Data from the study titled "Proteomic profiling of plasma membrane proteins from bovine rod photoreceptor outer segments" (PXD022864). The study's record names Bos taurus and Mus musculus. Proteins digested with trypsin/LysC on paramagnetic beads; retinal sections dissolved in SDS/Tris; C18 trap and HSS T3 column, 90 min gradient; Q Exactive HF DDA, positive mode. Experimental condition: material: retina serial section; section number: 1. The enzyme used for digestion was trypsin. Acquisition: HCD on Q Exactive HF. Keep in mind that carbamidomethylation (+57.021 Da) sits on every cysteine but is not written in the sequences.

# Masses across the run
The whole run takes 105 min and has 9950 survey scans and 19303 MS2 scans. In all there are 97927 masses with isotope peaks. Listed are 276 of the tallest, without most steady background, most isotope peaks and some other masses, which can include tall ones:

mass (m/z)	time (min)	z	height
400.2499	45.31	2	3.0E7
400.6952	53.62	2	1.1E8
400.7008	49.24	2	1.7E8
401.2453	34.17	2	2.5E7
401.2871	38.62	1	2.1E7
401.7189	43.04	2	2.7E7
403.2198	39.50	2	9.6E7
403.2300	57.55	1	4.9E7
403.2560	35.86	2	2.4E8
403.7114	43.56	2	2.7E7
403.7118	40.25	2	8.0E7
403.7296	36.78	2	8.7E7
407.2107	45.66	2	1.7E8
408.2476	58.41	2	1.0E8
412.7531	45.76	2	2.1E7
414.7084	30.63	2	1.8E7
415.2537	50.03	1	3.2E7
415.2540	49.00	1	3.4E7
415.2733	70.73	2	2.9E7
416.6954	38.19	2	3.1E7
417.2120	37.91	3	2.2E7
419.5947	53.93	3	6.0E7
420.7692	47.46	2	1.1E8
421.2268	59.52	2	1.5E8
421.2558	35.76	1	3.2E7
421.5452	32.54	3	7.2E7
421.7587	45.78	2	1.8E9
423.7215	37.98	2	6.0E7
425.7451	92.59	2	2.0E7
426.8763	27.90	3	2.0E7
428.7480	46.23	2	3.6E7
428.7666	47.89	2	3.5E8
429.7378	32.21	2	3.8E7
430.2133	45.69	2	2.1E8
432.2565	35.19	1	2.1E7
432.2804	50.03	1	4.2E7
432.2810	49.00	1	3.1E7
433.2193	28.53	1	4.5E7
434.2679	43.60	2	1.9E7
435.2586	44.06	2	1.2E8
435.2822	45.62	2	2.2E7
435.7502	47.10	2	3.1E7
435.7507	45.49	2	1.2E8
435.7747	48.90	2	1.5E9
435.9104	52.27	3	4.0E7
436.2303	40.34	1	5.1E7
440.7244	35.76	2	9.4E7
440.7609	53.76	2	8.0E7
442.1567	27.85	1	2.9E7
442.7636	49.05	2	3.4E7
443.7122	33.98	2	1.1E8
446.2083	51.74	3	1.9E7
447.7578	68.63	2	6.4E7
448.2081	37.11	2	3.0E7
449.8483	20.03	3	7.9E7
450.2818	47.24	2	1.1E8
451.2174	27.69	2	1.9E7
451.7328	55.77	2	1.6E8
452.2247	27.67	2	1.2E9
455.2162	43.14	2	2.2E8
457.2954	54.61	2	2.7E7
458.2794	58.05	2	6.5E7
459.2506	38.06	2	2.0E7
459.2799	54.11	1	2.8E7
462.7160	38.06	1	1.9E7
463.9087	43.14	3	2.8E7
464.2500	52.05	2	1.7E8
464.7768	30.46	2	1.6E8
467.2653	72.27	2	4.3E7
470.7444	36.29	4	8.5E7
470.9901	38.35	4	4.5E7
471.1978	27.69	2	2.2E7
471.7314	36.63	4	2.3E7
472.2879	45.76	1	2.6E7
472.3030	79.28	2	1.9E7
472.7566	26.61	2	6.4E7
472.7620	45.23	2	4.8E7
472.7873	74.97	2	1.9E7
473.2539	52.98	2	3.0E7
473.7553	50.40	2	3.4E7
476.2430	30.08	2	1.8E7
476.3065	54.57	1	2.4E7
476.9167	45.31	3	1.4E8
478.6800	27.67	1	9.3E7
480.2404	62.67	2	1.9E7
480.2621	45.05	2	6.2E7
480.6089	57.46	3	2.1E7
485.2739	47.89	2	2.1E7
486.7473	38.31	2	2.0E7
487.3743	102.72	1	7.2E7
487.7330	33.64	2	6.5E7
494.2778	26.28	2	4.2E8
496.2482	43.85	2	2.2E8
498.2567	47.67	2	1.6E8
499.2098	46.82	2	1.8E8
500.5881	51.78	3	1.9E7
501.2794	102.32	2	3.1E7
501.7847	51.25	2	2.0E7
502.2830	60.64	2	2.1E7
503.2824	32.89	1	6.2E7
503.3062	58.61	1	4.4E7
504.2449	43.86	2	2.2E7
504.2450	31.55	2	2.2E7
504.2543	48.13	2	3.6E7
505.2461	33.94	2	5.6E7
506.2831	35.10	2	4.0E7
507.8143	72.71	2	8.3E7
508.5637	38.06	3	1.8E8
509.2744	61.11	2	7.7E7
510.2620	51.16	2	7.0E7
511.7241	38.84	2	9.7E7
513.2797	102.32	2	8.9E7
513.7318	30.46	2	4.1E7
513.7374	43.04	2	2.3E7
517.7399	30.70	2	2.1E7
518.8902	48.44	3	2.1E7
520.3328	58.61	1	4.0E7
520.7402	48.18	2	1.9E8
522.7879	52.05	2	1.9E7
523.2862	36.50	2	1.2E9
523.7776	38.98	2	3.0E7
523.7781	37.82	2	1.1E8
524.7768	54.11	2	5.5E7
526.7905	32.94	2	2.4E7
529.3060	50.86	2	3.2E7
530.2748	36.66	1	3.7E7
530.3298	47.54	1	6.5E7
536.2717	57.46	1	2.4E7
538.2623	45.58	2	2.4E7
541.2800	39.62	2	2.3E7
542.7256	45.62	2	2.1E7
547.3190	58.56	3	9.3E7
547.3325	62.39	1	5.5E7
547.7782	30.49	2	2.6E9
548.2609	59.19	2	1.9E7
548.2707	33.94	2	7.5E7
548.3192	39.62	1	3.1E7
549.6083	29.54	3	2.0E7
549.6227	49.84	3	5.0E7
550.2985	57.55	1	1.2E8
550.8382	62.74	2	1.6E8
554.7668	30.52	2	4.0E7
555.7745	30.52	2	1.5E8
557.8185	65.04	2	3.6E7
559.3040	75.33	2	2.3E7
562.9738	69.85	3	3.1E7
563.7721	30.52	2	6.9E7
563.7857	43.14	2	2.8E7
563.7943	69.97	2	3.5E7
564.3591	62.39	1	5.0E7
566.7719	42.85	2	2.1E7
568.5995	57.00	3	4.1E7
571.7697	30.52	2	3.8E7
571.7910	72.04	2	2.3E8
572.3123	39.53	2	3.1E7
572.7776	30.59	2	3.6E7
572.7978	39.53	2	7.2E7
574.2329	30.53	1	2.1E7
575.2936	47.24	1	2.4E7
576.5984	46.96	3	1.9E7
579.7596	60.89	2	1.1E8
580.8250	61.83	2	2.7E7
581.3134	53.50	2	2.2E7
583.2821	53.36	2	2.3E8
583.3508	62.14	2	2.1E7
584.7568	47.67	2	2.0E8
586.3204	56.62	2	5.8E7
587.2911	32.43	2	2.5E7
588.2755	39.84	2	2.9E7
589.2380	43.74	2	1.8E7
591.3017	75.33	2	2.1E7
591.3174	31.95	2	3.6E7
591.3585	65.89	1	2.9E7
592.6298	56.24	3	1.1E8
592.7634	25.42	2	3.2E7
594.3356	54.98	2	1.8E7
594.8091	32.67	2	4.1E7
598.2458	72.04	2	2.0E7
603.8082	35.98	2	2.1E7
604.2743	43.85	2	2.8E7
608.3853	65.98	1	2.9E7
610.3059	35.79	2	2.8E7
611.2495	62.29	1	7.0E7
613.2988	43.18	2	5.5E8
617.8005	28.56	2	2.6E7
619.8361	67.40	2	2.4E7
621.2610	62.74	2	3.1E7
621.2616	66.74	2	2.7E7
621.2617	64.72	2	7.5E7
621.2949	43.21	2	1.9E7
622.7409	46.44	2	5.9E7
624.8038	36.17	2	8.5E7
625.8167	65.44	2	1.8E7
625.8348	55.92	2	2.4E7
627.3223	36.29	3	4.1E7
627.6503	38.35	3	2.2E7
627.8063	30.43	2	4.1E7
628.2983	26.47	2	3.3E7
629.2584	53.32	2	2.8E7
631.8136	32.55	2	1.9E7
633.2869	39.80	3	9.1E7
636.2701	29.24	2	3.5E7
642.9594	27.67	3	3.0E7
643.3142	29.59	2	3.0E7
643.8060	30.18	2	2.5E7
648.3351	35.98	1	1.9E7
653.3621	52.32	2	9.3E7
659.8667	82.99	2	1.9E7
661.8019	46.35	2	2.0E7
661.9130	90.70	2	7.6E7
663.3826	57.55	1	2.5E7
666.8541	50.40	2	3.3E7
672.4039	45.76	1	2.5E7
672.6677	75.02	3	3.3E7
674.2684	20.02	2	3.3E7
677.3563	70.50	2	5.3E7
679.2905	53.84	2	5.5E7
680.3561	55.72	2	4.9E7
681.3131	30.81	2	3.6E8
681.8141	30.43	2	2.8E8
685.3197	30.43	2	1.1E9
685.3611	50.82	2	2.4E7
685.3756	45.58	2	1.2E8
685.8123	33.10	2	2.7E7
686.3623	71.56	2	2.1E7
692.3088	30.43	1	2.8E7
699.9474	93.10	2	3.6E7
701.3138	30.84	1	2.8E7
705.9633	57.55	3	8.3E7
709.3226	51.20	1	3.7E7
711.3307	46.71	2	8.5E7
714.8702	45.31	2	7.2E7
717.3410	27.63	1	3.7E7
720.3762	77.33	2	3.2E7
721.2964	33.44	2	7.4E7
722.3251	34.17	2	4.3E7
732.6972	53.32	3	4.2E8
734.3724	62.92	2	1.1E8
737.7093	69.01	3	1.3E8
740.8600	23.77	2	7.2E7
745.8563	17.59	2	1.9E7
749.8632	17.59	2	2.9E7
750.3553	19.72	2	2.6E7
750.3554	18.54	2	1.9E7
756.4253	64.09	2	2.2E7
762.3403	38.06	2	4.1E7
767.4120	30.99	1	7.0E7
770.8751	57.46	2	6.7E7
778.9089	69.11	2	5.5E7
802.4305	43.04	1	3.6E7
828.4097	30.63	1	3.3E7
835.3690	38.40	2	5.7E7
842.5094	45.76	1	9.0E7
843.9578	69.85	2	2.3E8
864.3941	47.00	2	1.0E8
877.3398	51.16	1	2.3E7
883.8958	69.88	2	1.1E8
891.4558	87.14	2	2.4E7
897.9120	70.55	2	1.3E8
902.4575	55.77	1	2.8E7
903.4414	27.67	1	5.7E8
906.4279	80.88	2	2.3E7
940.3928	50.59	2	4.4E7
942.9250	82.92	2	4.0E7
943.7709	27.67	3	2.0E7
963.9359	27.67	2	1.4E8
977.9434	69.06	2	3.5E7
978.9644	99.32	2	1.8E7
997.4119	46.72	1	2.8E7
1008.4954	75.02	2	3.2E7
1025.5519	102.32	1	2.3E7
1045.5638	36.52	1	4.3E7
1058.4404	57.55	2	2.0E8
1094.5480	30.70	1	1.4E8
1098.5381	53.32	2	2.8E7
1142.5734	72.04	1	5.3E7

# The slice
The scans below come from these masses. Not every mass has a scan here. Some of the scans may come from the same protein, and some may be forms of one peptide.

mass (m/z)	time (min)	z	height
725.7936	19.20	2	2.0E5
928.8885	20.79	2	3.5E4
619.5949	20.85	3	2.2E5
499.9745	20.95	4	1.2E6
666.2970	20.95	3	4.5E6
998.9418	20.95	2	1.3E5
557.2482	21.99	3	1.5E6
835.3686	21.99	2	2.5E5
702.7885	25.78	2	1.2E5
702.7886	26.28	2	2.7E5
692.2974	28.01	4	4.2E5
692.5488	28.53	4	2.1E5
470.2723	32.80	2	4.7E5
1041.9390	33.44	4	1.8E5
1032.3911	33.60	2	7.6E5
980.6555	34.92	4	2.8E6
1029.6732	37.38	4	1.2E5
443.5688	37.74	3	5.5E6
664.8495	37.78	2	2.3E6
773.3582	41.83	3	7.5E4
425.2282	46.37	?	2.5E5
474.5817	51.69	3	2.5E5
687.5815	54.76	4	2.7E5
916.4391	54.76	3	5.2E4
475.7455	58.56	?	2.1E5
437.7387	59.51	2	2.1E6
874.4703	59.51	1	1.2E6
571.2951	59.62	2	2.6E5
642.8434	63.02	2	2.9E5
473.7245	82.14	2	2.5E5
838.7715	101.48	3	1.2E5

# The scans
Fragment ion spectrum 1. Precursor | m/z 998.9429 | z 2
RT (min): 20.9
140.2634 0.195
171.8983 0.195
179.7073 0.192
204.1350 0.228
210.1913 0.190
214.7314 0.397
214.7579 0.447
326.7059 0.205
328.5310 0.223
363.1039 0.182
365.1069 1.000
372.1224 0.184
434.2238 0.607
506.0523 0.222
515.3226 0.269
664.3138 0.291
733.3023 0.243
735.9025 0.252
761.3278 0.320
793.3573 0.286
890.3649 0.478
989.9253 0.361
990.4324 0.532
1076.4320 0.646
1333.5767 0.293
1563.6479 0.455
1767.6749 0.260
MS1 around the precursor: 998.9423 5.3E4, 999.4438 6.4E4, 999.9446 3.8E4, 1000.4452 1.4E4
Suggested sequence: RGEMTGEEGEKETETEGK, probable
Fragment ions: b(10) at 1076.43, y(4) at 434.22, prec-NH3^2+ at 990.43, b(8) at 890.36, b(14) at 1563.65, prec-H2O^2+ at 989.93, b(7) at 761.33, b(12) at 1333.58, y(6) at 664.31, y(7) at 793.36, y(2) at 204.14

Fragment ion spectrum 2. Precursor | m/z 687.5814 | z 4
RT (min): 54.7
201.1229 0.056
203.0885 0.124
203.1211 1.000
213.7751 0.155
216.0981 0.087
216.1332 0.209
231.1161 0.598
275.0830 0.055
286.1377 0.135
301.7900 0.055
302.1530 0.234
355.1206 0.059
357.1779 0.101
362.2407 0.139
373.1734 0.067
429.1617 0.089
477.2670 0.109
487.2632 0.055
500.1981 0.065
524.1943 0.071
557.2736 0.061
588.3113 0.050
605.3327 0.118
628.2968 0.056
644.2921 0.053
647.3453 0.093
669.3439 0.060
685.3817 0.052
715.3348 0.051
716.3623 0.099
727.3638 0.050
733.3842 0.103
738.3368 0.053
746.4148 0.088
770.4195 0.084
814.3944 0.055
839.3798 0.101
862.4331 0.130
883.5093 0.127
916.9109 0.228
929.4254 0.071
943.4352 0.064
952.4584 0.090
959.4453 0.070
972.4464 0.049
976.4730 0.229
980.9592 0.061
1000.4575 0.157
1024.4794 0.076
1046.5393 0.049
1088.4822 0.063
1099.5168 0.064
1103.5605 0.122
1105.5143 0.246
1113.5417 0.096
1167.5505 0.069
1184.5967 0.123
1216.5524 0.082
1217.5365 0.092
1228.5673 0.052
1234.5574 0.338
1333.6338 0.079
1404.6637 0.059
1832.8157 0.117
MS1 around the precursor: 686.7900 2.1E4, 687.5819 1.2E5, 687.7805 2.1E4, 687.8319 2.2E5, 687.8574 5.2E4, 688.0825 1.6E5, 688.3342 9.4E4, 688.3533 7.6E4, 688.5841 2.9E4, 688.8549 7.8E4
Suggested sequence: VMALGDLSKPSEDAVEENEQQDSKK, secure
Fragment ions: a(2) at 203.12, b(2) at 231.12, y(10) at 1234.56, y(9) at 1105.51, b(3) at 302.15, y(8) at 976.47, y(16)^2+ at 916.91, int(SK) at 216.13, y(3) at 362.24, int(LGD) at 286.14, y(7) at 862.43, y(5) at 605.33, y(16) at 1832.82, y(4) at 477.27, y(6) at 733.38, int(ALGD) at 357.18, y(6)-NH3 at 716.36, y(10)-NH3 at 1217.54, int(PSED) at 429.16, y(10)-H2O at 1216.55, y(11) at 1333.63, y(18)^2+ at 1024.48, y(8)-NH3 at 959.45, int(GDLS) at 373.17, int(PSEDA) at 500.20, y(9)-NH3 at 1088.48, y(17)^2+ at 980.96, y(12) at 1404.66, int(LS) at 201.12, y(17)-NH3^2+ at 972.45
Probable co-eluting peptide: TAVGGGWVSGASVAR, charge 2, m/z 687.86; its peaks: y(7) at 647.35, y(8) at 746.41, y(11) at 1046.54, y(12) at 1103.56

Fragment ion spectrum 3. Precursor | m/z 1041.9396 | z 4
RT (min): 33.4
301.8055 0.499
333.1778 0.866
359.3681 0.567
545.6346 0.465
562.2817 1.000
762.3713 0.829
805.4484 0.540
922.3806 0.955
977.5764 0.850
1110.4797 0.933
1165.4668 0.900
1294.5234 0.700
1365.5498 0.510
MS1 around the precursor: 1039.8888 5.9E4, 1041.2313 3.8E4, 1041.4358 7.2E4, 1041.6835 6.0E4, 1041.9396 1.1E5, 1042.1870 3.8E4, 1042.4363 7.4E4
Suggested sequence: DKHEGQGETQPDDTEVKDGEGETEANAEDQCEATQGEK as its M+3 isotope, uncertain
Fragment ions: y(5) at 562.28, y(8) at 922.38, b(10) at 1110.48, y(10) at 1165.47, y(3) at 333.18, y(7) at 762.37, y(11) at 1294.52, y(12) at 1365.55

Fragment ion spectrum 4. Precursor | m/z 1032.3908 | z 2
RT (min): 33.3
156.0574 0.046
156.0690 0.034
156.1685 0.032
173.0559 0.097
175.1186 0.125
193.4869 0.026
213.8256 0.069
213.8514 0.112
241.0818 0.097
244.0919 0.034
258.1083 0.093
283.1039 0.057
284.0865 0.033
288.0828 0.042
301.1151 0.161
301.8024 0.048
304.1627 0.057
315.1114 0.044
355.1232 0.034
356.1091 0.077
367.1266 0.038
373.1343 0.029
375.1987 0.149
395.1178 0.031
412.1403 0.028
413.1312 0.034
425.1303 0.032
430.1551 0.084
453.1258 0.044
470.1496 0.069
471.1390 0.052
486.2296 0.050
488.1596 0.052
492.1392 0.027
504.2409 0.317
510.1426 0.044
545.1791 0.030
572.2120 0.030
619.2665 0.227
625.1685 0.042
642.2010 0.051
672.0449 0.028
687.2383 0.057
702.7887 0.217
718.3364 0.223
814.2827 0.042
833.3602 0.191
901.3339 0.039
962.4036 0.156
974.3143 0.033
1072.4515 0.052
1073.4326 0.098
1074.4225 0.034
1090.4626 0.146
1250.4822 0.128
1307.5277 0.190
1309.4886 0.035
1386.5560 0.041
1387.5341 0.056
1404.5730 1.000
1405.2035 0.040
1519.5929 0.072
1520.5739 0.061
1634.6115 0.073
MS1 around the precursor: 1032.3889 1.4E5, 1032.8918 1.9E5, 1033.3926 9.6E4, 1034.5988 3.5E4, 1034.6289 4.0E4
Suggested sequence: GDQEDDPGCQEDVDEAER, secure
Fragment ions: y(12) at 1404.57, y(4) at 504.24, y(5) at 619.27, y(6) at 718.34, y(12)^2+ at 702.79, y(7) at 833.36, y(11) at 1307.53, b(3) at 301.12, y(8) at 962.40, y(3) at 375.20, y(9) at 1090.46, y(10) at 1250.48, y(1) at 175.12, y(9)-NH3 at 1073.43, b(2) at 173.06, int(QE) at 258.11, b(4) at 430.16, y(14) at 1634.61, y(13) at 1519.59, b(3)-H2O at 283.10, y(2) at 304.16, int(PGCQED) at 687.24, y(12)-NH3 at 1387.53, int(DQED) at 488.16, y(9)-H2O at 1072.45, b(6)-H2O at 642.20, y(4)-H2O at 486.23, int(PGC) at 315.11, b(8) at 814.28, y(12)-H2O at 1386.56, int(DQE-H2O) at 355.12, b(4)-NH3 at 413.13, int(DQ) at 244.09, b(3)-NH3 at 284.09, b(9) at 974.31, b(5) at 545.18, int(PGCQE) at 572.21, int(DQE) at 373.13, b(4)-H2O at 412.14

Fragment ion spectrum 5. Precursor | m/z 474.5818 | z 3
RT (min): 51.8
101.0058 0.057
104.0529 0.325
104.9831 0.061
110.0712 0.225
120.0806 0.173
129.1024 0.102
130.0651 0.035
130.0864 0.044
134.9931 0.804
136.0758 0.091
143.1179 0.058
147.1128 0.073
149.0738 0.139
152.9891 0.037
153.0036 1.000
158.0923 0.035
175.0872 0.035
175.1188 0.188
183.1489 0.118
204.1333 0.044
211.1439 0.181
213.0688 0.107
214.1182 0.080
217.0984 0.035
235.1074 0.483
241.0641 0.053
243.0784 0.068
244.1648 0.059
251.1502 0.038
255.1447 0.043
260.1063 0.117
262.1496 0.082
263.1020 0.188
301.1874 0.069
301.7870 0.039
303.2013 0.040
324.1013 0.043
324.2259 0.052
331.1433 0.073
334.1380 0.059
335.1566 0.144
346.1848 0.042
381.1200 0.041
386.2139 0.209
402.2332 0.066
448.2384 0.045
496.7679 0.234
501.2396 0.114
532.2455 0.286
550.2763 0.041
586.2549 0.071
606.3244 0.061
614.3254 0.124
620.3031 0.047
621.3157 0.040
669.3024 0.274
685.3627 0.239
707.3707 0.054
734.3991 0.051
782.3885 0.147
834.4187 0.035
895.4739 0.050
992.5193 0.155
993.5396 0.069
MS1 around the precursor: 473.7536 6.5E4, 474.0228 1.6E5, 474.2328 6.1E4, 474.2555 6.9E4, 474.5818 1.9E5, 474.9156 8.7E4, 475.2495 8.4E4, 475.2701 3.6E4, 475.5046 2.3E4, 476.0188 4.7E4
Suggested sequence: MQAVPLLHGEGNR, favoured; else MQAVPILHGEGNR, outside chance
Mass alone cannot separate the I and L versions.
Fragment ions, assuming the first: immonium M at 104.05, y(5) at 532.25, y(6) at 669.30, y(9)^2+ at 496.77, immonium H at 110.07, y(1) at 175.12, y(9) at 992.52, y(7) at 782.39, y(6)^2+ at 335.16, b(2) at 260.11, b(3) at 331.14, b(2)-NH3 at 243.08, int(PLL) at 324.23, y(8) at 895.47, y(8)^2+ at 448.24, y(3) at 346.18, y(1)-NH3 at 158.09

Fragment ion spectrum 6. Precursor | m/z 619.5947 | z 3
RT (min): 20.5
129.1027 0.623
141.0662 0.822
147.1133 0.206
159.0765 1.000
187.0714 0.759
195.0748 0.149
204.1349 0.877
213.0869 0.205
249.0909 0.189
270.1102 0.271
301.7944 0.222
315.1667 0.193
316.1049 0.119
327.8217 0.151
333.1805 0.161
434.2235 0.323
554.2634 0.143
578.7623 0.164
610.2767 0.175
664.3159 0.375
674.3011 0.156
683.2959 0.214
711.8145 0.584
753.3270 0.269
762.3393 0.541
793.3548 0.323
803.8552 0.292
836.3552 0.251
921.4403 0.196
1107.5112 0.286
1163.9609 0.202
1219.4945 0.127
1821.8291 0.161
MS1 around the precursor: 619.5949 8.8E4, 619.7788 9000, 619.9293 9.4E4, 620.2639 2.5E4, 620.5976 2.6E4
Relative to scan 1, the neutral mass is about 140.11 Da lighter. Recurring here: that scan's y(2), y(4), y(6) and y(7).
Suggested sequence: GEM(+15.99)TGEEGEKETETEGK, secure
Fragment ions: a(2) at 159.08, y(2) at 204.13, b(2) at 187.07, y(1)-H2O at 129.10, y(13)^2+ at 711.81, y(14)^2+ at 762.34, y(6) at 664.32, y(4) at 434.22, y(7) at 793.35, y(10) at 1107.51, b(3)-CH4SO at 270.11, y(14)-H2O^2+ at 753.33, y(12)^2+ at 683.30, y(1) at 147.11, y(8) at 921.44, y(3)-H2O at 315.17, int(M(+15.99)T) at 249.09, y(11)-NH3^2+ at 610.28, y(3) at 333.18, y(12)-H2O^2+ at 674.30, y(10)^2+ at 554.26

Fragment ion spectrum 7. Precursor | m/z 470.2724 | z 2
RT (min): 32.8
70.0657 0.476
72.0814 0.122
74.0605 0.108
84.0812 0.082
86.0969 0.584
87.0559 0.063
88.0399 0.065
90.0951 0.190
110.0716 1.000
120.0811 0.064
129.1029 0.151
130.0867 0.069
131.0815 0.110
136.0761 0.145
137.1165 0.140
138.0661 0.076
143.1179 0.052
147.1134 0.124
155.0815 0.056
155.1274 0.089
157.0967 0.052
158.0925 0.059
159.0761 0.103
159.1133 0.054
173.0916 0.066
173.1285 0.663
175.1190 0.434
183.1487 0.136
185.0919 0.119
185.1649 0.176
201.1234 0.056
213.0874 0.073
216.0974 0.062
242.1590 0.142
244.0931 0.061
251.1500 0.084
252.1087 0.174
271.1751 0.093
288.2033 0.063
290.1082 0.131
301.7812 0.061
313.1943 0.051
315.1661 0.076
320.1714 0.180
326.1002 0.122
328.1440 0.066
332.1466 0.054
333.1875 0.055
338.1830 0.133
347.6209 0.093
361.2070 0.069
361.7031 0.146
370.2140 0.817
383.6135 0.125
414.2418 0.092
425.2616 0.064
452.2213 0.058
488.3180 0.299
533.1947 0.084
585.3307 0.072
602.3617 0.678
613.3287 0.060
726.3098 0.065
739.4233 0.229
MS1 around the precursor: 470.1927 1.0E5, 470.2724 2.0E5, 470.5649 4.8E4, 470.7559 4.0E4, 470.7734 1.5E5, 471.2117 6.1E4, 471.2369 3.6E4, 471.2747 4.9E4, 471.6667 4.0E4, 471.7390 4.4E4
Suggested sequence: SLHNSIIR, probable
Fragment ions: immonium H at 110.07, y(6)^2+ at 370.21, y(5) at 602.36, a(2) at 173.13, immonium L/I at 86.10, y(1) at 175.12, y(4) at 488.32, y(6) at 739.42, b(3)-H2O at 320.17, int(HN) at 252.11, y(6)-NH3^2+ at 361.70, b(3) at 338.18, y(2)-NH3 at 271.18, int(LH) at 251.15, int(NSI) at 315.17, y(5)-NH3 at 585.33, y(6)-H2O^2+ at 361.21, immonium N at 87.06, y(2) at 288.20, y(1)-NH3 at 158.09, b(4) at 452.22, b(2) at 201.12

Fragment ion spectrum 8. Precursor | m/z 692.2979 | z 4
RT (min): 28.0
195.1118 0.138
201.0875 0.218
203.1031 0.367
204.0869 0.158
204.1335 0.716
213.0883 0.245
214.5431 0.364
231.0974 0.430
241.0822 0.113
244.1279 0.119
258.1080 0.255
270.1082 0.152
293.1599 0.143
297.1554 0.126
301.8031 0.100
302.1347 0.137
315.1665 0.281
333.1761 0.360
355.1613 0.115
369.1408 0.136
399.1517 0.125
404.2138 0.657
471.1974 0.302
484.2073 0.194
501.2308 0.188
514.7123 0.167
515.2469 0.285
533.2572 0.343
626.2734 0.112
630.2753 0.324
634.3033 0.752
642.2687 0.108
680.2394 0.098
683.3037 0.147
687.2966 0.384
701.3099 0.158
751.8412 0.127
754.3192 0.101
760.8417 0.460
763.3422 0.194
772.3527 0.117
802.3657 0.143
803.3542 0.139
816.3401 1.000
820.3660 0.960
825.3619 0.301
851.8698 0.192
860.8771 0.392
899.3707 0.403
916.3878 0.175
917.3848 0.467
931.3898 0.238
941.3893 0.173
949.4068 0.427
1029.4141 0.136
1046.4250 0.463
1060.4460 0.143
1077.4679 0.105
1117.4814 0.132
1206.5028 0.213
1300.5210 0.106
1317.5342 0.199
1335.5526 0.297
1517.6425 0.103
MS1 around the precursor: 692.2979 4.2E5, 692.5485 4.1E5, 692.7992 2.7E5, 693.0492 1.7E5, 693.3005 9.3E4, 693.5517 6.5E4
Suggested sequence: KDEQEGETEAEGKEEQEGETEAEGK, secure
Fragment ions: b(7) at 816.34, y(8) at 820.37, y(6) at 634.30, y(2) at 204.13, y(4) at 404.21, b(8) at 917.38, b(9) at 1046.43, y(14)^2+ at 760.84, int(ET) at 231.10, y(9) at 949.41, b(8)-H2O at 899.37, y(16)^2+ at 860.88, b(6) at 687.30, int(ET-CO) at 203.10, y(3) at 333.18, y(5) at 533.26, b(5) at 630.28, y(15)^2+ at 825.36, y(12) at 1335.55, y(5)-H2O at 515.25, y(3)-H2O at 315.17, int(EQ) at 258.11, int(ET-H2O) at 213.09, y(9)-H2O at 931.39, int(EA) at 201.09, y(11) at 1206.50, y(12)-H2O at 1317.53, y(7) at 763.34, b(4)-NH3 at 484.21, y(16)-H2O^2+ at 851.87, b(4) at 501.23, y(17)-H2O^2+ at 916.39, b(9)-H2O^2+ at 514.71, y(8)-H2O at 802.37, y(10)-NH3 at 1060.45, y(8)-NH3 at 803.35, int(TEA) at 302.13, b(9)-NH3 at 1029.41, y(14)-H2O^2+ at 751.84, b(2) at 244.13, b(3)-H2O at 355.16, y(10) at 1077.47

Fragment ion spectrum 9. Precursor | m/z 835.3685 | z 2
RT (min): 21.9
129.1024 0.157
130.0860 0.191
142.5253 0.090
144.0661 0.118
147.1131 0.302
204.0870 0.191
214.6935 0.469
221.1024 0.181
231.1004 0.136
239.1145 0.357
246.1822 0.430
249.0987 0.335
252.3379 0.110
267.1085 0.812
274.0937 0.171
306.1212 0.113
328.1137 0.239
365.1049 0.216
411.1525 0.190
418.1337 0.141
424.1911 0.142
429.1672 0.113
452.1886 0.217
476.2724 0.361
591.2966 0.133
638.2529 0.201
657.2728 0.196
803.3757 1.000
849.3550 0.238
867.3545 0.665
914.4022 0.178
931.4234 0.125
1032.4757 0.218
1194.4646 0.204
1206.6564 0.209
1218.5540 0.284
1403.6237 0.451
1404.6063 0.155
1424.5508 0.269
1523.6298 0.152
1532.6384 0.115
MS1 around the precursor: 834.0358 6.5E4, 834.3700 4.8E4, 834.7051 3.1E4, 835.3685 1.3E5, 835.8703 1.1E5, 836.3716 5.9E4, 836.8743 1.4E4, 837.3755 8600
Suggested sequence: HEGQGETQPDDTEVK, secure
Fragment ions: y(7) at 803.38, b(2) at 267.11, b(8) at 867.35, y(13) at 1403.62, y(2) at 246.18, y(4) at 476.27, a(2) at 239.11, b(2)-H2O at 249.10, y(1) at 147.11, y(11) at 1218.55, b(13) at 1424.55, int(PDD) at 328.11, b(8)-H2O at 849.36, y(9) at 1032.48, b(4) at 452.19, b(11) at 1194.46, b(6) at 638.25, int(PDDTEV) at 657.27, y(1)-NH3 at 130.09, y(8)-NH3 at 914.40, y(1)-H2O at 129.10, b(14) at 1523.63, a(4) at 424.19, y(5) at 591.30, y(8) at 931.42, b(3)-H2O at 306.12

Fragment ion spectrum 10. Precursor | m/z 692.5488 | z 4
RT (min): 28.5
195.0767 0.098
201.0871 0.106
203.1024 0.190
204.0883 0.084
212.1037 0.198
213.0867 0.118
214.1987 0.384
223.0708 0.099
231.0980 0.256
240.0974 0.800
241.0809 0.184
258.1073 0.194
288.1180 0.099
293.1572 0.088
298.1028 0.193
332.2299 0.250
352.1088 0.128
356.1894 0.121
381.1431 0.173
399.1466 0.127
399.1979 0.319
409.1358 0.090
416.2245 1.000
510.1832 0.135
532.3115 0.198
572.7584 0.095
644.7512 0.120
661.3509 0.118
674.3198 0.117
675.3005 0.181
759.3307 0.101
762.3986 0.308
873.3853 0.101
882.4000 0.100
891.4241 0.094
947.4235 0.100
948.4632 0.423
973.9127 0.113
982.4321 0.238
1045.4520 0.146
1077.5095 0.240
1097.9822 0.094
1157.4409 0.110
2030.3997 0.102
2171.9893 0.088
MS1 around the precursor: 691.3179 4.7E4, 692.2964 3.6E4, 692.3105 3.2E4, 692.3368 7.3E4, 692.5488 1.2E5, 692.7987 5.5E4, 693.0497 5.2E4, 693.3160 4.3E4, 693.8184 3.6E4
Suggested sequence: EQEGETEAEGKEDEQEGETEAEGKK as its M+1 isotope, probable
Fragment ions: b(2)-H2O at 240.10, y(9) at 948.46, y(7) at 762.40, y(3) at 332.23, y(10) at 1077.51, y(18)^2+ at 982.43, y(5) at 532.31, b(2) at 258.11, b(2)-NH3 at 241.08, y(6) at 661.35, y(18)-NH3^2+ at 973.91, y(16)-H2O^2+ at 873.39, y(16)^2+ at 882.40, int(GET) at 288.12, y(8) at 891.42

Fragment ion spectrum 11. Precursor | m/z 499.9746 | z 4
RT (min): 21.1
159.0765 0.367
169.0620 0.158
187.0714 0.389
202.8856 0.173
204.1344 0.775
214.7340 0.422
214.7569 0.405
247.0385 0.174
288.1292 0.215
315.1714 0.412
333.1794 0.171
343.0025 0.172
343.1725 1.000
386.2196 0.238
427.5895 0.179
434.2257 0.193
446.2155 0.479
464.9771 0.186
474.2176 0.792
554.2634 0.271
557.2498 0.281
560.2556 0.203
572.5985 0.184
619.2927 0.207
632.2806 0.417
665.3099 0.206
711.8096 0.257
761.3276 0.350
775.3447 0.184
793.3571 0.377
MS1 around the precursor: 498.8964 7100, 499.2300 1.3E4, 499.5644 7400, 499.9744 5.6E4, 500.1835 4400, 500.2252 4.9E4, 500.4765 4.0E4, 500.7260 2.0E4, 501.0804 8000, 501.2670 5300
Same neutral mass as scan 1, at another charge and at about the same time. The peaks in common include scan 1's b(7), y(2), y(4) and y(7).
Suggested sequence: RGEMTGEEGEKETETEGK, secure
Fragment ions: b(3) at 343.17, b(4) at 474.22, y(2) at 204.13, a(4) at 446.22, b(6) at 632.28, a(3) at 315.17, int(GE) at 187.07, y(7) at 793.36, int(TG) at 159.08, b(7) at 761.33, b(5)-H2O at 557.25, y(10)^2+ at 554.26, y(13)^2+ at 711.81, b(5)^2+ at 288.13, y(4) at 434.23, y(7)-H2O at 775.34, y(3) at 333.18, int(GE-H2O) at 169.06

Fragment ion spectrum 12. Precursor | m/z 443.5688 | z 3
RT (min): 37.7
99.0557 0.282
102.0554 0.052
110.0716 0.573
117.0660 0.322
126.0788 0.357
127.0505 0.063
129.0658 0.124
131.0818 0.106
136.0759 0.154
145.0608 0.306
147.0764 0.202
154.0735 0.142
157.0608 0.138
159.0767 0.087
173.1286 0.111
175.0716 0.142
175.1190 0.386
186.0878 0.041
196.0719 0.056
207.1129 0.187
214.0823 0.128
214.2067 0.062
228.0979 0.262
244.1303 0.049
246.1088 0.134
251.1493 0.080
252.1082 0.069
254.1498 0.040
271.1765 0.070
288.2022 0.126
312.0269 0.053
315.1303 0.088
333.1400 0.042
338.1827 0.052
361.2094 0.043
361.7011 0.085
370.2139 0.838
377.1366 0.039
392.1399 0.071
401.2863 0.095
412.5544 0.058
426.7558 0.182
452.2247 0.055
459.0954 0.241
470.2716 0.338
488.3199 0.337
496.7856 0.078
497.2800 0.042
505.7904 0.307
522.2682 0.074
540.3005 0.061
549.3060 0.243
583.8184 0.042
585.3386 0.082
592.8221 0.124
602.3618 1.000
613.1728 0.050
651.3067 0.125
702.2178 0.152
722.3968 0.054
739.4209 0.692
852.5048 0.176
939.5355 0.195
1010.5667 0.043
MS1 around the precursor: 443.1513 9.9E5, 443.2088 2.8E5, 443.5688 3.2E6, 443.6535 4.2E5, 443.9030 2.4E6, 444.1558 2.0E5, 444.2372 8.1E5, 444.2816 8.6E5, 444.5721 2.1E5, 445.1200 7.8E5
Compared with scan 7, the neutral mass is about 389.15 Da heavier. Shared peaks include scan 7's y(1), y(2), y(4), y(5), y(6) and y(6)^2+.
Suggested sequence: GSSSASLHNSIIR, secure
Fragment ions: y(5) at 602.36, y(6)^2+ at 370.21, y(6) at 739.42, immonium H at 110.07, y(1) at 175.12, y(8)^2+ at 470.27, y(4) at 488.32, a(2) at 117.07, y(9)^2+ at 505.79, b(2) at 145.06, int(SSA-H2O) at 228.10, y(10)^2+ at 549.31, int(SS-CO) at 147.08, y(8) at 939.54, y(7)^2+ at 426.76, y(7) at 852.50, int(SS) at 175.07, int(SS-H2O) at 157.06, int(SSA) at 246.11, b(3)-H2O at 214.08, y(2) at 288.20, y(11)^2+ at 592.82, int(SA-CO) at 131.08, y(3) at 401.29, int(SA) at 159.08, y(6)-NH3^2+ at 361.70, y(5)-NH3 at 585.34, int(LH) at 251.15, y(9)-H2O^2+ at 496.79, y(2)-NH3 at 271.18, int(HN) at 252.11, b(2)-H2O at 127.05, y(10)-H2O^2+ at 540.30, int(SLHN) at 452.22, y(6)-NH3 at 722.40, int(SLH) at 338.18, y(6)-H2O^2+ at 361.21, y(9) at 1010.57, y(11)-H2O^2+ at 583.82, int(SSSA) at 333.14, y(9)-NH3^2+ at 497.28

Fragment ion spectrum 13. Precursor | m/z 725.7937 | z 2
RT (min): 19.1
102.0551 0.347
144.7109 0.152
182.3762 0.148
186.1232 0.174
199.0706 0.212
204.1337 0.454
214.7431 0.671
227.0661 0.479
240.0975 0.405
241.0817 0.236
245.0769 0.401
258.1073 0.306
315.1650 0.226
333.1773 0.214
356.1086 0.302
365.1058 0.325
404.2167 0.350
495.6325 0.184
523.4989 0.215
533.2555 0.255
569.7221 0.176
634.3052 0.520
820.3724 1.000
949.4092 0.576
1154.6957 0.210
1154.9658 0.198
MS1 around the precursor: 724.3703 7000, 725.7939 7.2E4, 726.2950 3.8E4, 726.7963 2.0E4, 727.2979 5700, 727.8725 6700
Suggested sequence: EDEQEGETEAEGK, secure
Fragment ions: y(8) at 820.37, y(9) at 949.41, y(6) at 634.31, b(2)-H2O at 227.07, y(2) at 204.13, int(EQ-H2O) at 240.10, b(2) at 245.08, y(4) at 404.22, a(1) at 102.06, int(EQ) at 258.11, b(3)-H2O at 356.11, y(5) at 533.26, y(3)-H2O at 315.17, y(3) at 333.18, y(2)-H2O at 186.12

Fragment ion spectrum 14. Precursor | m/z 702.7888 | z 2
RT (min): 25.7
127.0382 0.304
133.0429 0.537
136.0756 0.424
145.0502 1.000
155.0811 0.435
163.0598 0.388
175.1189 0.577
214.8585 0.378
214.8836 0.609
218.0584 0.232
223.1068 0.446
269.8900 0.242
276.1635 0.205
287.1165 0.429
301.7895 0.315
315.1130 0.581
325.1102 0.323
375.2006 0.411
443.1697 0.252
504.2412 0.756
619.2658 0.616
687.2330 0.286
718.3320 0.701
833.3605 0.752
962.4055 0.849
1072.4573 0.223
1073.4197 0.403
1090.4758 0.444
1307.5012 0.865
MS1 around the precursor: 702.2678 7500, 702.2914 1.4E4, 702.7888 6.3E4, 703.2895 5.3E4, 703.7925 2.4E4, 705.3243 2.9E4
Compared with scan 4, this peptide measures about 659.20 Da lighter. The peaks in common include scan 4's y(3), y(4), y(5), y(6), y(7), y(8), y(9) and y(11). Moved by the same mass: that scan's b(8) to 155.08 (b(2) here), b(9) to 315.11 (b(3) here).
Suggested sequence: PGCQEDVDEAER, secure
Fragment ions: y(11) at 1307.50, y(8) at 962.41, y(4) at 504.24, y(7) at 833.36, y(6) at 718.33, y(5) at 619.27, b(3) at 315.11, y(1) at 175.12, immonium C(cam) at 133.04, y(9) at 1090.48, b(2) at 155.08, a(3) at 287.12, y(3) at 375.20, y(9)-NH3 at 1073.42, b(6) at 687.23, b(4) at 443.17, int(GC) at 218.06, y(9)-H2O at 1072.46

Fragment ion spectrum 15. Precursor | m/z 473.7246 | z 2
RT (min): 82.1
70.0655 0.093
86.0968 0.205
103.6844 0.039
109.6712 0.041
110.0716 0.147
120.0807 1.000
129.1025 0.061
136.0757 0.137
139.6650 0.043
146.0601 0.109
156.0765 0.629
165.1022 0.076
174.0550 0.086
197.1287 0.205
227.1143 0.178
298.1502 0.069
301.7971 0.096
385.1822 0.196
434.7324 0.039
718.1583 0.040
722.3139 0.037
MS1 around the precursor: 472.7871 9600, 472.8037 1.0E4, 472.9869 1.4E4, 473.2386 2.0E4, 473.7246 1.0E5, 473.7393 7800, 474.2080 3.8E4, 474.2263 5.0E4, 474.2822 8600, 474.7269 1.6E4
Suggested sequence: none found

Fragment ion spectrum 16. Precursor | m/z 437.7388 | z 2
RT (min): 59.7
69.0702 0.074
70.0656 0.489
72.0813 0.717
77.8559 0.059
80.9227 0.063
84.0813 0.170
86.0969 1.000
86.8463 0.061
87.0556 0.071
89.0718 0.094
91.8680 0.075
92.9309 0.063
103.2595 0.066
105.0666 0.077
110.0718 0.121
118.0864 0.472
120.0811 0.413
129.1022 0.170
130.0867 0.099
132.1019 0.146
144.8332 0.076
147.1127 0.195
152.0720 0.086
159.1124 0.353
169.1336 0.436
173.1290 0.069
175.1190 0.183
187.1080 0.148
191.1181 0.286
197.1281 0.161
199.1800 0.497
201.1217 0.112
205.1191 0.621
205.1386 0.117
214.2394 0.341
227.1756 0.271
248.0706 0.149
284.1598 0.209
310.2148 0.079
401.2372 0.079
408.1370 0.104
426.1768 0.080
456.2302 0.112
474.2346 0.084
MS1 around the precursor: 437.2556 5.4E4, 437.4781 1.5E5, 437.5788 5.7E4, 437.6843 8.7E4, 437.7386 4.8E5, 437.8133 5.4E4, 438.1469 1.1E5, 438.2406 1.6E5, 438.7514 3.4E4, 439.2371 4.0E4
Suggested sequence: IISCPVSV, probable
Fragment ions: immonium L/I at 86.10, immonium V at 72.08, y(2) at 205.12, a(2) at 199.18, immonium P at 70.07, y(1) at 118.09, int(PV-CO) at 169.13, b(2) at 227.18, int(PVS) at 284.16, int(PV) at 197.13, int(SC) at 248.07, y(2)-H2O at 187.11, int(IS) at 201.12, b(4)-H2O at 456.23, b(4) at 474.23, y(4) at 401.24, int(IS-CO) at 173.13

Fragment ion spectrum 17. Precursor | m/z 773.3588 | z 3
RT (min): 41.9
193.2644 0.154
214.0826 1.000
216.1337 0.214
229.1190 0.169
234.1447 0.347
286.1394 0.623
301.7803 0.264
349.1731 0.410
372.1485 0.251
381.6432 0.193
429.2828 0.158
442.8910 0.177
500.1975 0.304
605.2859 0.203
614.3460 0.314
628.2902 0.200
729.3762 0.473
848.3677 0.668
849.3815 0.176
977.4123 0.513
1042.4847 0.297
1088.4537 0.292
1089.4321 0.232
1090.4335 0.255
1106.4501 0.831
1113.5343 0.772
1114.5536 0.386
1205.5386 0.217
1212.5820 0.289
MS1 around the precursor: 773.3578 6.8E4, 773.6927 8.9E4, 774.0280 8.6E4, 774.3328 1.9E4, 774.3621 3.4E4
Suggested sequence: LGDLSKPSEDAVEENEQQDSK, secure
Fragment ions: y(9) at 1106.45, b(11) at 1113.53, y(7) at 848.37, b(3) at 286.14, y(8) at 977.41, y(3) at 349.17, y(2) at 234.14, b(6) at 614.35, int(PSEDA) at 500.20, b(10) at 1042.48, y(9)-H2O at 1088.45, b(12) at 1212.58, y(9)-NH3 13C at 1090.43, int(NEQ) at 372.15, y(9)-NH3 at 1089.43, y(10) at 1205.54, y(2)-H2O at 216.13, y(5) at 605.29, int(DL) at 229.12

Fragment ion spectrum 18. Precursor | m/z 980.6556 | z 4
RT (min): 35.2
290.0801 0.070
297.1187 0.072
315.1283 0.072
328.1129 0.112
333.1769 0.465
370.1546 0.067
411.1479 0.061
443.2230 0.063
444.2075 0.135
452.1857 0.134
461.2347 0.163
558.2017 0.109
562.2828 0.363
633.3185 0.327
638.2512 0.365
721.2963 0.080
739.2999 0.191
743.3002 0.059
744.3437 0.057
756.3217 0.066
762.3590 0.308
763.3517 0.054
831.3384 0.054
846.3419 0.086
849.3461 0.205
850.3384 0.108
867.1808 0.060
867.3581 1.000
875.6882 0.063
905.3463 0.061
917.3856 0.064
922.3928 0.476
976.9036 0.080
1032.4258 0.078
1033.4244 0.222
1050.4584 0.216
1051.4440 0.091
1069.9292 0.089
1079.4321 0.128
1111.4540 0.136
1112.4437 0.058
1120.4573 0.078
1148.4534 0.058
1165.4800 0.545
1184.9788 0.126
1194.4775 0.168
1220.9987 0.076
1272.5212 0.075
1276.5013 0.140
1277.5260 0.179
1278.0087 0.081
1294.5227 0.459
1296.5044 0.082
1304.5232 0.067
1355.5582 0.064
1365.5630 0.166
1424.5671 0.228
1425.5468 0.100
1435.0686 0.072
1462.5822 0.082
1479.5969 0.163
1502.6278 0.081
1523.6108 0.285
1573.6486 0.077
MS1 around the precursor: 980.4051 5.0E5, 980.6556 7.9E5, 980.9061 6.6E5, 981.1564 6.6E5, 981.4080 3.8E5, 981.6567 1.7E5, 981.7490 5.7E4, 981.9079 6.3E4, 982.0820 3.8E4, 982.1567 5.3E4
Suggested sequence: HEGQGETQPDDTEVKDGEGETEANAEDQCEATQGEK as its M+1 isotope, secure
Fragment ions: b(8) at 867.36, y(10) at 1165.48, y(8) at 922.39, y(3) at 333.18, y(11) at 1294.52, b(6) at 638.25, y(5) at 562.28, y(6) at 633.32, y(7) at 762.36, b(14) at 1523.61, b(13) at 1424.57, y(9)-NH3 at 1033.42, y(9) at 1050.46, b(8)-H2O at 849.35, b(7) at 739.30, b(24)^2+ at 1277.53, b(11) at 1194.48, y(12) at 1365.56, y(4) at 461.23, y(13) at 1479.60, y(11)-H2O at 1276.50, b(21)-H2O^2+ at 1111.45, y(4)-NH3 at 444.21, b(4) at 452.19, b(10) at 1079.43, b(22)^2+ at 1184.98, int(PDD) at 328.11, int(PDDTE) at 558.20, b(8)-NH3 at 850.34, a(10) at 1051.44, b(20)^2+ at 1069.93, y(13)-NH3 at 1462.58, b(18)^2+ at 976.90, b(7)-H2O at 721.30, b(21)^2+ at 1120.46, y(9)-H2O at 1032.43, int(EGQ-H2O) at 297.12, int(EGQ) at 315.13, b(27)^2+ at 1435.07, int(CE) at 290.08, b(25)-NH3^2+ at 1304.52, b(7)^2+ at 370.15, y(4)-H2O at 443.22, b(25)^3+ at 875.69, y(10)-NH3 at 1148.45, y(7)-H2O at 744.34, y(15)-H2O^2+ at 831.34

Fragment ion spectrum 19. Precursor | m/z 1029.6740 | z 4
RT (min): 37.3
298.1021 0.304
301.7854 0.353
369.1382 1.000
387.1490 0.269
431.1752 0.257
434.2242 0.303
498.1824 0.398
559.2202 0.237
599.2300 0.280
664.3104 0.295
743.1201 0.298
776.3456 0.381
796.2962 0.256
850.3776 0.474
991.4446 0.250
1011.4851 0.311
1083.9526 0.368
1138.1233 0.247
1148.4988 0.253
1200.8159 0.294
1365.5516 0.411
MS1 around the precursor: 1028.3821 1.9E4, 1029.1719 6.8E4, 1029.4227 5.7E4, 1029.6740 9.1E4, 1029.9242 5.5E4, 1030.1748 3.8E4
Suggested sequence: EEQEGETEAEGKEDEQEGETEAEGKEEQEGETEAESK as its M+2 isotope, uncertain
Fragment ions: b(3)-H2O at 369.14, y(8) at 850.38, y(12) at 1365.55, b(4)-H2O at 498.18, y(7)-NH3 at 776.35, y(20)^2+ at 1083.95, y(4) at 434.22, y(6) at 664.31, b(3) at 387.15, int(ETEA) at 431.18, y(21)^2+ at 1148.50, y(31)^3+ at 1138.12

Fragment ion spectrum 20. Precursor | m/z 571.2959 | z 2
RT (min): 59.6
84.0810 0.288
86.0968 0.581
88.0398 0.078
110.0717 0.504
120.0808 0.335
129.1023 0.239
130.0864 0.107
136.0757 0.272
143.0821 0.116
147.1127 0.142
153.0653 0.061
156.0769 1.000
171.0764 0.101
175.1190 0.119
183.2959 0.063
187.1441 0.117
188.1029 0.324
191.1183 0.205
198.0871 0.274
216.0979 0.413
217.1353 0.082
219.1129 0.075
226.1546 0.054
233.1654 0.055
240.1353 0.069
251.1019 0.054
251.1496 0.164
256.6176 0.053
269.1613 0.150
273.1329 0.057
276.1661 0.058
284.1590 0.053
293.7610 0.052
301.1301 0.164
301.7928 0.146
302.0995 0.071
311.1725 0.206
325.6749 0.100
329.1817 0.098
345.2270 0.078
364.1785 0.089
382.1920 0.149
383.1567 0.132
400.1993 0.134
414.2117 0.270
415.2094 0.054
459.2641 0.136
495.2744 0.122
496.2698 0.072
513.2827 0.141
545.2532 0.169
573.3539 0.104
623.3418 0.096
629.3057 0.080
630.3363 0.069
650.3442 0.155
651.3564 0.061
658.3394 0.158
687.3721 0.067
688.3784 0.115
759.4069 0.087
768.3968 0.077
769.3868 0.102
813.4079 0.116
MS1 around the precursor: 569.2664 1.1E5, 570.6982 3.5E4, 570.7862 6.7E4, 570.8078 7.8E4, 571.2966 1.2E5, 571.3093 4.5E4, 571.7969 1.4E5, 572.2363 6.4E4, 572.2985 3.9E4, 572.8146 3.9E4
Suggested sequence: NTIYHLMLH, secure
Fragment ions: y(1) at 156.08, immonium L/I at 86.10, immonium H at 110.07, b(2) at 216.10, a(2) at 188.10, b(2)-H2O at 198.09, immonium Y at 136.08, int(IYH) at 414.21, b(3)-H2O at 311.17, int(YHLM) at 545.25, int(YH) at 301.13, y(2)-H2O at 251.15, y(5) at 650.34, y(2) at 269.16, y(3)-H2O at 382.19, y(4) at 513.28, y(3) at 400.20, y(4)-H2O at 495.27, y(6) at 813.41, y(5)^2+ at 325.67, b(3) at 329.18, b(5) at 629.31, int(YH-CO) at 273.13

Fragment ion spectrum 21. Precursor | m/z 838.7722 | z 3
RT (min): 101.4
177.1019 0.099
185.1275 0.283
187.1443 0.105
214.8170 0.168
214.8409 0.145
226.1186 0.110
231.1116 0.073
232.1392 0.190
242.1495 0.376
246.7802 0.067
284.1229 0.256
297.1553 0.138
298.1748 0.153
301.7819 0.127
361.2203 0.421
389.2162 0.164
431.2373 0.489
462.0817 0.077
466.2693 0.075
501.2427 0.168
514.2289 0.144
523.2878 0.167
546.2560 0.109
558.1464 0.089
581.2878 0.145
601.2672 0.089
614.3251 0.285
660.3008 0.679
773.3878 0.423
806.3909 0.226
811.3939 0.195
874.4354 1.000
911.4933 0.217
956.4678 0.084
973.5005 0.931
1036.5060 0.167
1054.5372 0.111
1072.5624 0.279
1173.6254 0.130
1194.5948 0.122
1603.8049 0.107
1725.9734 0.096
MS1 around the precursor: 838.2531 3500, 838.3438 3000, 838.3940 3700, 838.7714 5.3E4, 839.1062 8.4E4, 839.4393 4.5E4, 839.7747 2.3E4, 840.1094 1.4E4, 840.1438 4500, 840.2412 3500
Suggested sequence: AIGFPGAPLSPADFTVVTLNDAQGR, secure
Fragment ions: y(8) at 874.44, y(9) at 973.50, y(6) at 660.30, y(4) at 431.24, y(7) at 773.39, a(4) at 361.22, b(3) at 242.15, b(7) at 614.33, b(2) at 185.13, y(10) at 1072.56, int(PAD) at 284.12, b(10) at 911.49, y(2) at 232.14, int(PGAPLS) at 523.29, b(4) at 389.22, int(PLS) at 298.17, int(PLSPAD) at 581.29, y(11) at 1173.63, b(13) at 1194.59, y(21)-H2O^2+ at 1054.54, int(PGA) at 226.12, y(5) at 546.26, y(15) at 1603.80, y(9)-NH3 at 956.47

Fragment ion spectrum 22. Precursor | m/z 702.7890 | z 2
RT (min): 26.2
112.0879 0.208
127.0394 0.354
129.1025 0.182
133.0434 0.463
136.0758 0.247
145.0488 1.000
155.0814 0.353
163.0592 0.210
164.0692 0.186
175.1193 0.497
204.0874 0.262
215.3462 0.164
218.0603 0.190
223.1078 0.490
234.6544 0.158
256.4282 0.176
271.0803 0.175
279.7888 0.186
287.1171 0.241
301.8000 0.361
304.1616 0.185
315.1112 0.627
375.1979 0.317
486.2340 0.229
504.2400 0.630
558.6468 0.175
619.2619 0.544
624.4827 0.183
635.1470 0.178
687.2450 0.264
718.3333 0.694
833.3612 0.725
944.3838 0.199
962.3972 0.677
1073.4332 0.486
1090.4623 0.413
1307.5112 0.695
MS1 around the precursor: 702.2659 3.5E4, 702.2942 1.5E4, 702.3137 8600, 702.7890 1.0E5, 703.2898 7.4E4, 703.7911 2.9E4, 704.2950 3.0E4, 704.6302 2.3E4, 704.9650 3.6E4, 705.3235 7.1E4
The same precursor as scan 14 and at about the same time. The peaks in common include scan 14's y(3), y(4), y(5), y(6), y(7), y(8), y(9) and y(11).
Suggested sequence: PGCQEDVDEAER, secure
Fragment ions: y(7) at 833.36, y(11) at 1307.51, y(6) at 718.33, y(8) at 962.40, y(4) at 504.24, b(3) at 315.11, y(5) at 619.26, y(1) at 175.12, y(9)-NH3 at 1073.43, immonium C(cam) at 133.04, y(9) at 1090.46, b(2) at 155.08, y(3) at 375.20, b(6) at 687.25, a(3) at 287.12, y(4)-H2O at 486.23, immonium R-NH3 at 112.09, y(8)-H2O at 944.38, int(GC) at 218.06, y(2) at 304.16

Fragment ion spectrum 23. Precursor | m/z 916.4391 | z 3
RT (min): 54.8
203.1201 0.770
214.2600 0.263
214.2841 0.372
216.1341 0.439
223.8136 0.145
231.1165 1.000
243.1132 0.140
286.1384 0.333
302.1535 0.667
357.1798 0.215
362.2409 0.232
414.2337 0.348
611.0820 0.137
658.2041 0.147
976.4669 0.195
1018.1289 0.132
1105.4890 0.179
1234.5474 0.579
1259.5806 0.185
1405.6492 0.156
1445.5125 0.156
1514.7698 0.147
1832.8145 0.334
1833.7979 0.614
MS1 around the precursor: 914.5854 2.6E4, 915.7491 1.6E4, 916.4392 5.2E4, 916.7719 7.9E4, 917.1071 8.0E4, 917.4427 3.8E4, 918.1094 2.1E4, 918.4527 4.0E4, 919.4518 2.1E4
Same neutral mass as scan 2, in a different charge state and at about the same time. Shared peaks include scan 2's b(2), b(3), y(3), y(8), y(10) and y(16).
Suggested sequence: VMALGDLSKPSEDAVEENEQQDSKK, probable
Fragment ions: b(2) at 231.12, a(2) at 203.12, b(3) at 302.15, y(10) at 1234.55, int(SK) at 216.13, y(16) at 1832.81, int(LGD) at 286.14, y(3) at 362.24, int(ALGD) at 357.18, y(8) at 976.47

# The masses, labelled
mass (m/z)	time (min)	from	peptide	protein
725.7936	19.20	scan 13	EDEQEGETEAEGK	Slc24a1
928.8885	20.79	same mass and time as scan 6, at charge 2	GEM(+15.99)TGEEGEKETETEGK	Slc24a1
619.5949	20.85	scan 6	GEM(+15.99)TGEEGEKETETEGK	Slc24a1
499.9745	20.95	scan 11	RGEMTGEEGEKETETEGK	Slc24a1
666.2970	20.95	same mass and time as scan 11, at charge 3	RGEMTGEEGEKETETEGK	Slc24a1
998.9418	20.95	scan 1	RGEMTGEEGEKETETEGK	Slc24a1
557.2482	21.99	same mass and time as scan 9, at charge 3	HEGQGETQPDDTEVK	Slc24a1
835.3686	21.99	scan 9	HEGQGETQPDDTEVK	Slc24a1
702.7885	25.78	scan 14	PGCQEDVDEAER	Slc24a1
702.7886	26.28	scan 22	PGCQEDVDEAER	Slc24a1
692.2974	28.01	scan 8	KDEQEGETEAEGKEEQEGETEAEGK	Slc24a1
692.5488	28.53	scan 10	EQEGETEAEGKEDEQEGETEAEGKK as its M+1 isotope	Slc24a1
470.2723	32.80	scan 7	SLHNSIIR	Slc24a1
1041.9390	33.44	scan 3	DKHEGQGETQPDDTEVKDGEGETEANAEDQCEATQGEK as its M+3 isotope (uncertain)	Slc24a1, if the peptide is right
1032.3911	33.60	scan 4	GDQEDDPGCQEDVDEAER	Slc24a1
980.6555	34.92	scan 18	HEGQGETQPDDTEVKDGEGETEANAEDQCEATQGEK as its M+1 isotope	Slc24a1
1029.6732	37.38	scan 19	EEQEGETEAEGKEDEQEGETEAEGKEEQEGETEAESK as its M+2 isotope (uncertain)	Slc24a1, if the peptide is right
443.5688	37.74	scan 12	GSSSASLHNSIIR	Slc24a1
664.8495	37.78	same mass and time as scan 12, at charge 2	GSSSASLHNSIIR	Slc24a1
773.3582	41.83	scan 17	LGDLSKPSEDAVEENEQQDSK	Slc24a1
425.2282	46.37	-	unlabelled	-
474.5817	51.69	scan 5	MQAVPLLHGEGNR (I or L uncertain)	Aipl1
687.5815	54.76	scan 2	VMALGDLSKPSEDAVEENEQQDSKK	Slc24a1
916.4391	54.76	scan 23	VMALGDLSKPSEDAVEENEQQDSKK	Slc24a1
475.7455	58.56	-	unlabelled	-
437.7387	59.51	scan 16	IISCPVSV	Slc24a1
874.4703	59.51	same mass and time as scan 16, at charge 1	IISCPVSV	Slc24a1
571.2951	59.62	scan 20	NTIYHLMLH	Slc24a1
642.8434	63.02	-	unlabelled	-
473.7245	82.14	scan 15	unlabelled	-
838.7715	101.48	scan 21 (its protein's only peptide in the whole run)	AIGFPGAPLSPADFTVVTLNDAQGR	Gja3 (rests on one peptide)

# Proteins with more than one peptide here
- Scans 1, 2, 4, 6, 7, 8, 9, 10, 11, 12, 13, 14, 16, 17, 18, 20, 22 and 23: 15 peptides of Sodium/potassium/calcium exchanger 1 (Slc24a1, Q91WD8). These scans cover residues 589-613, 623-644, 701-736, 763-811, 852-887 and 1123-1130 of its 1130 residues. Scans 3 and 19 may belong here too.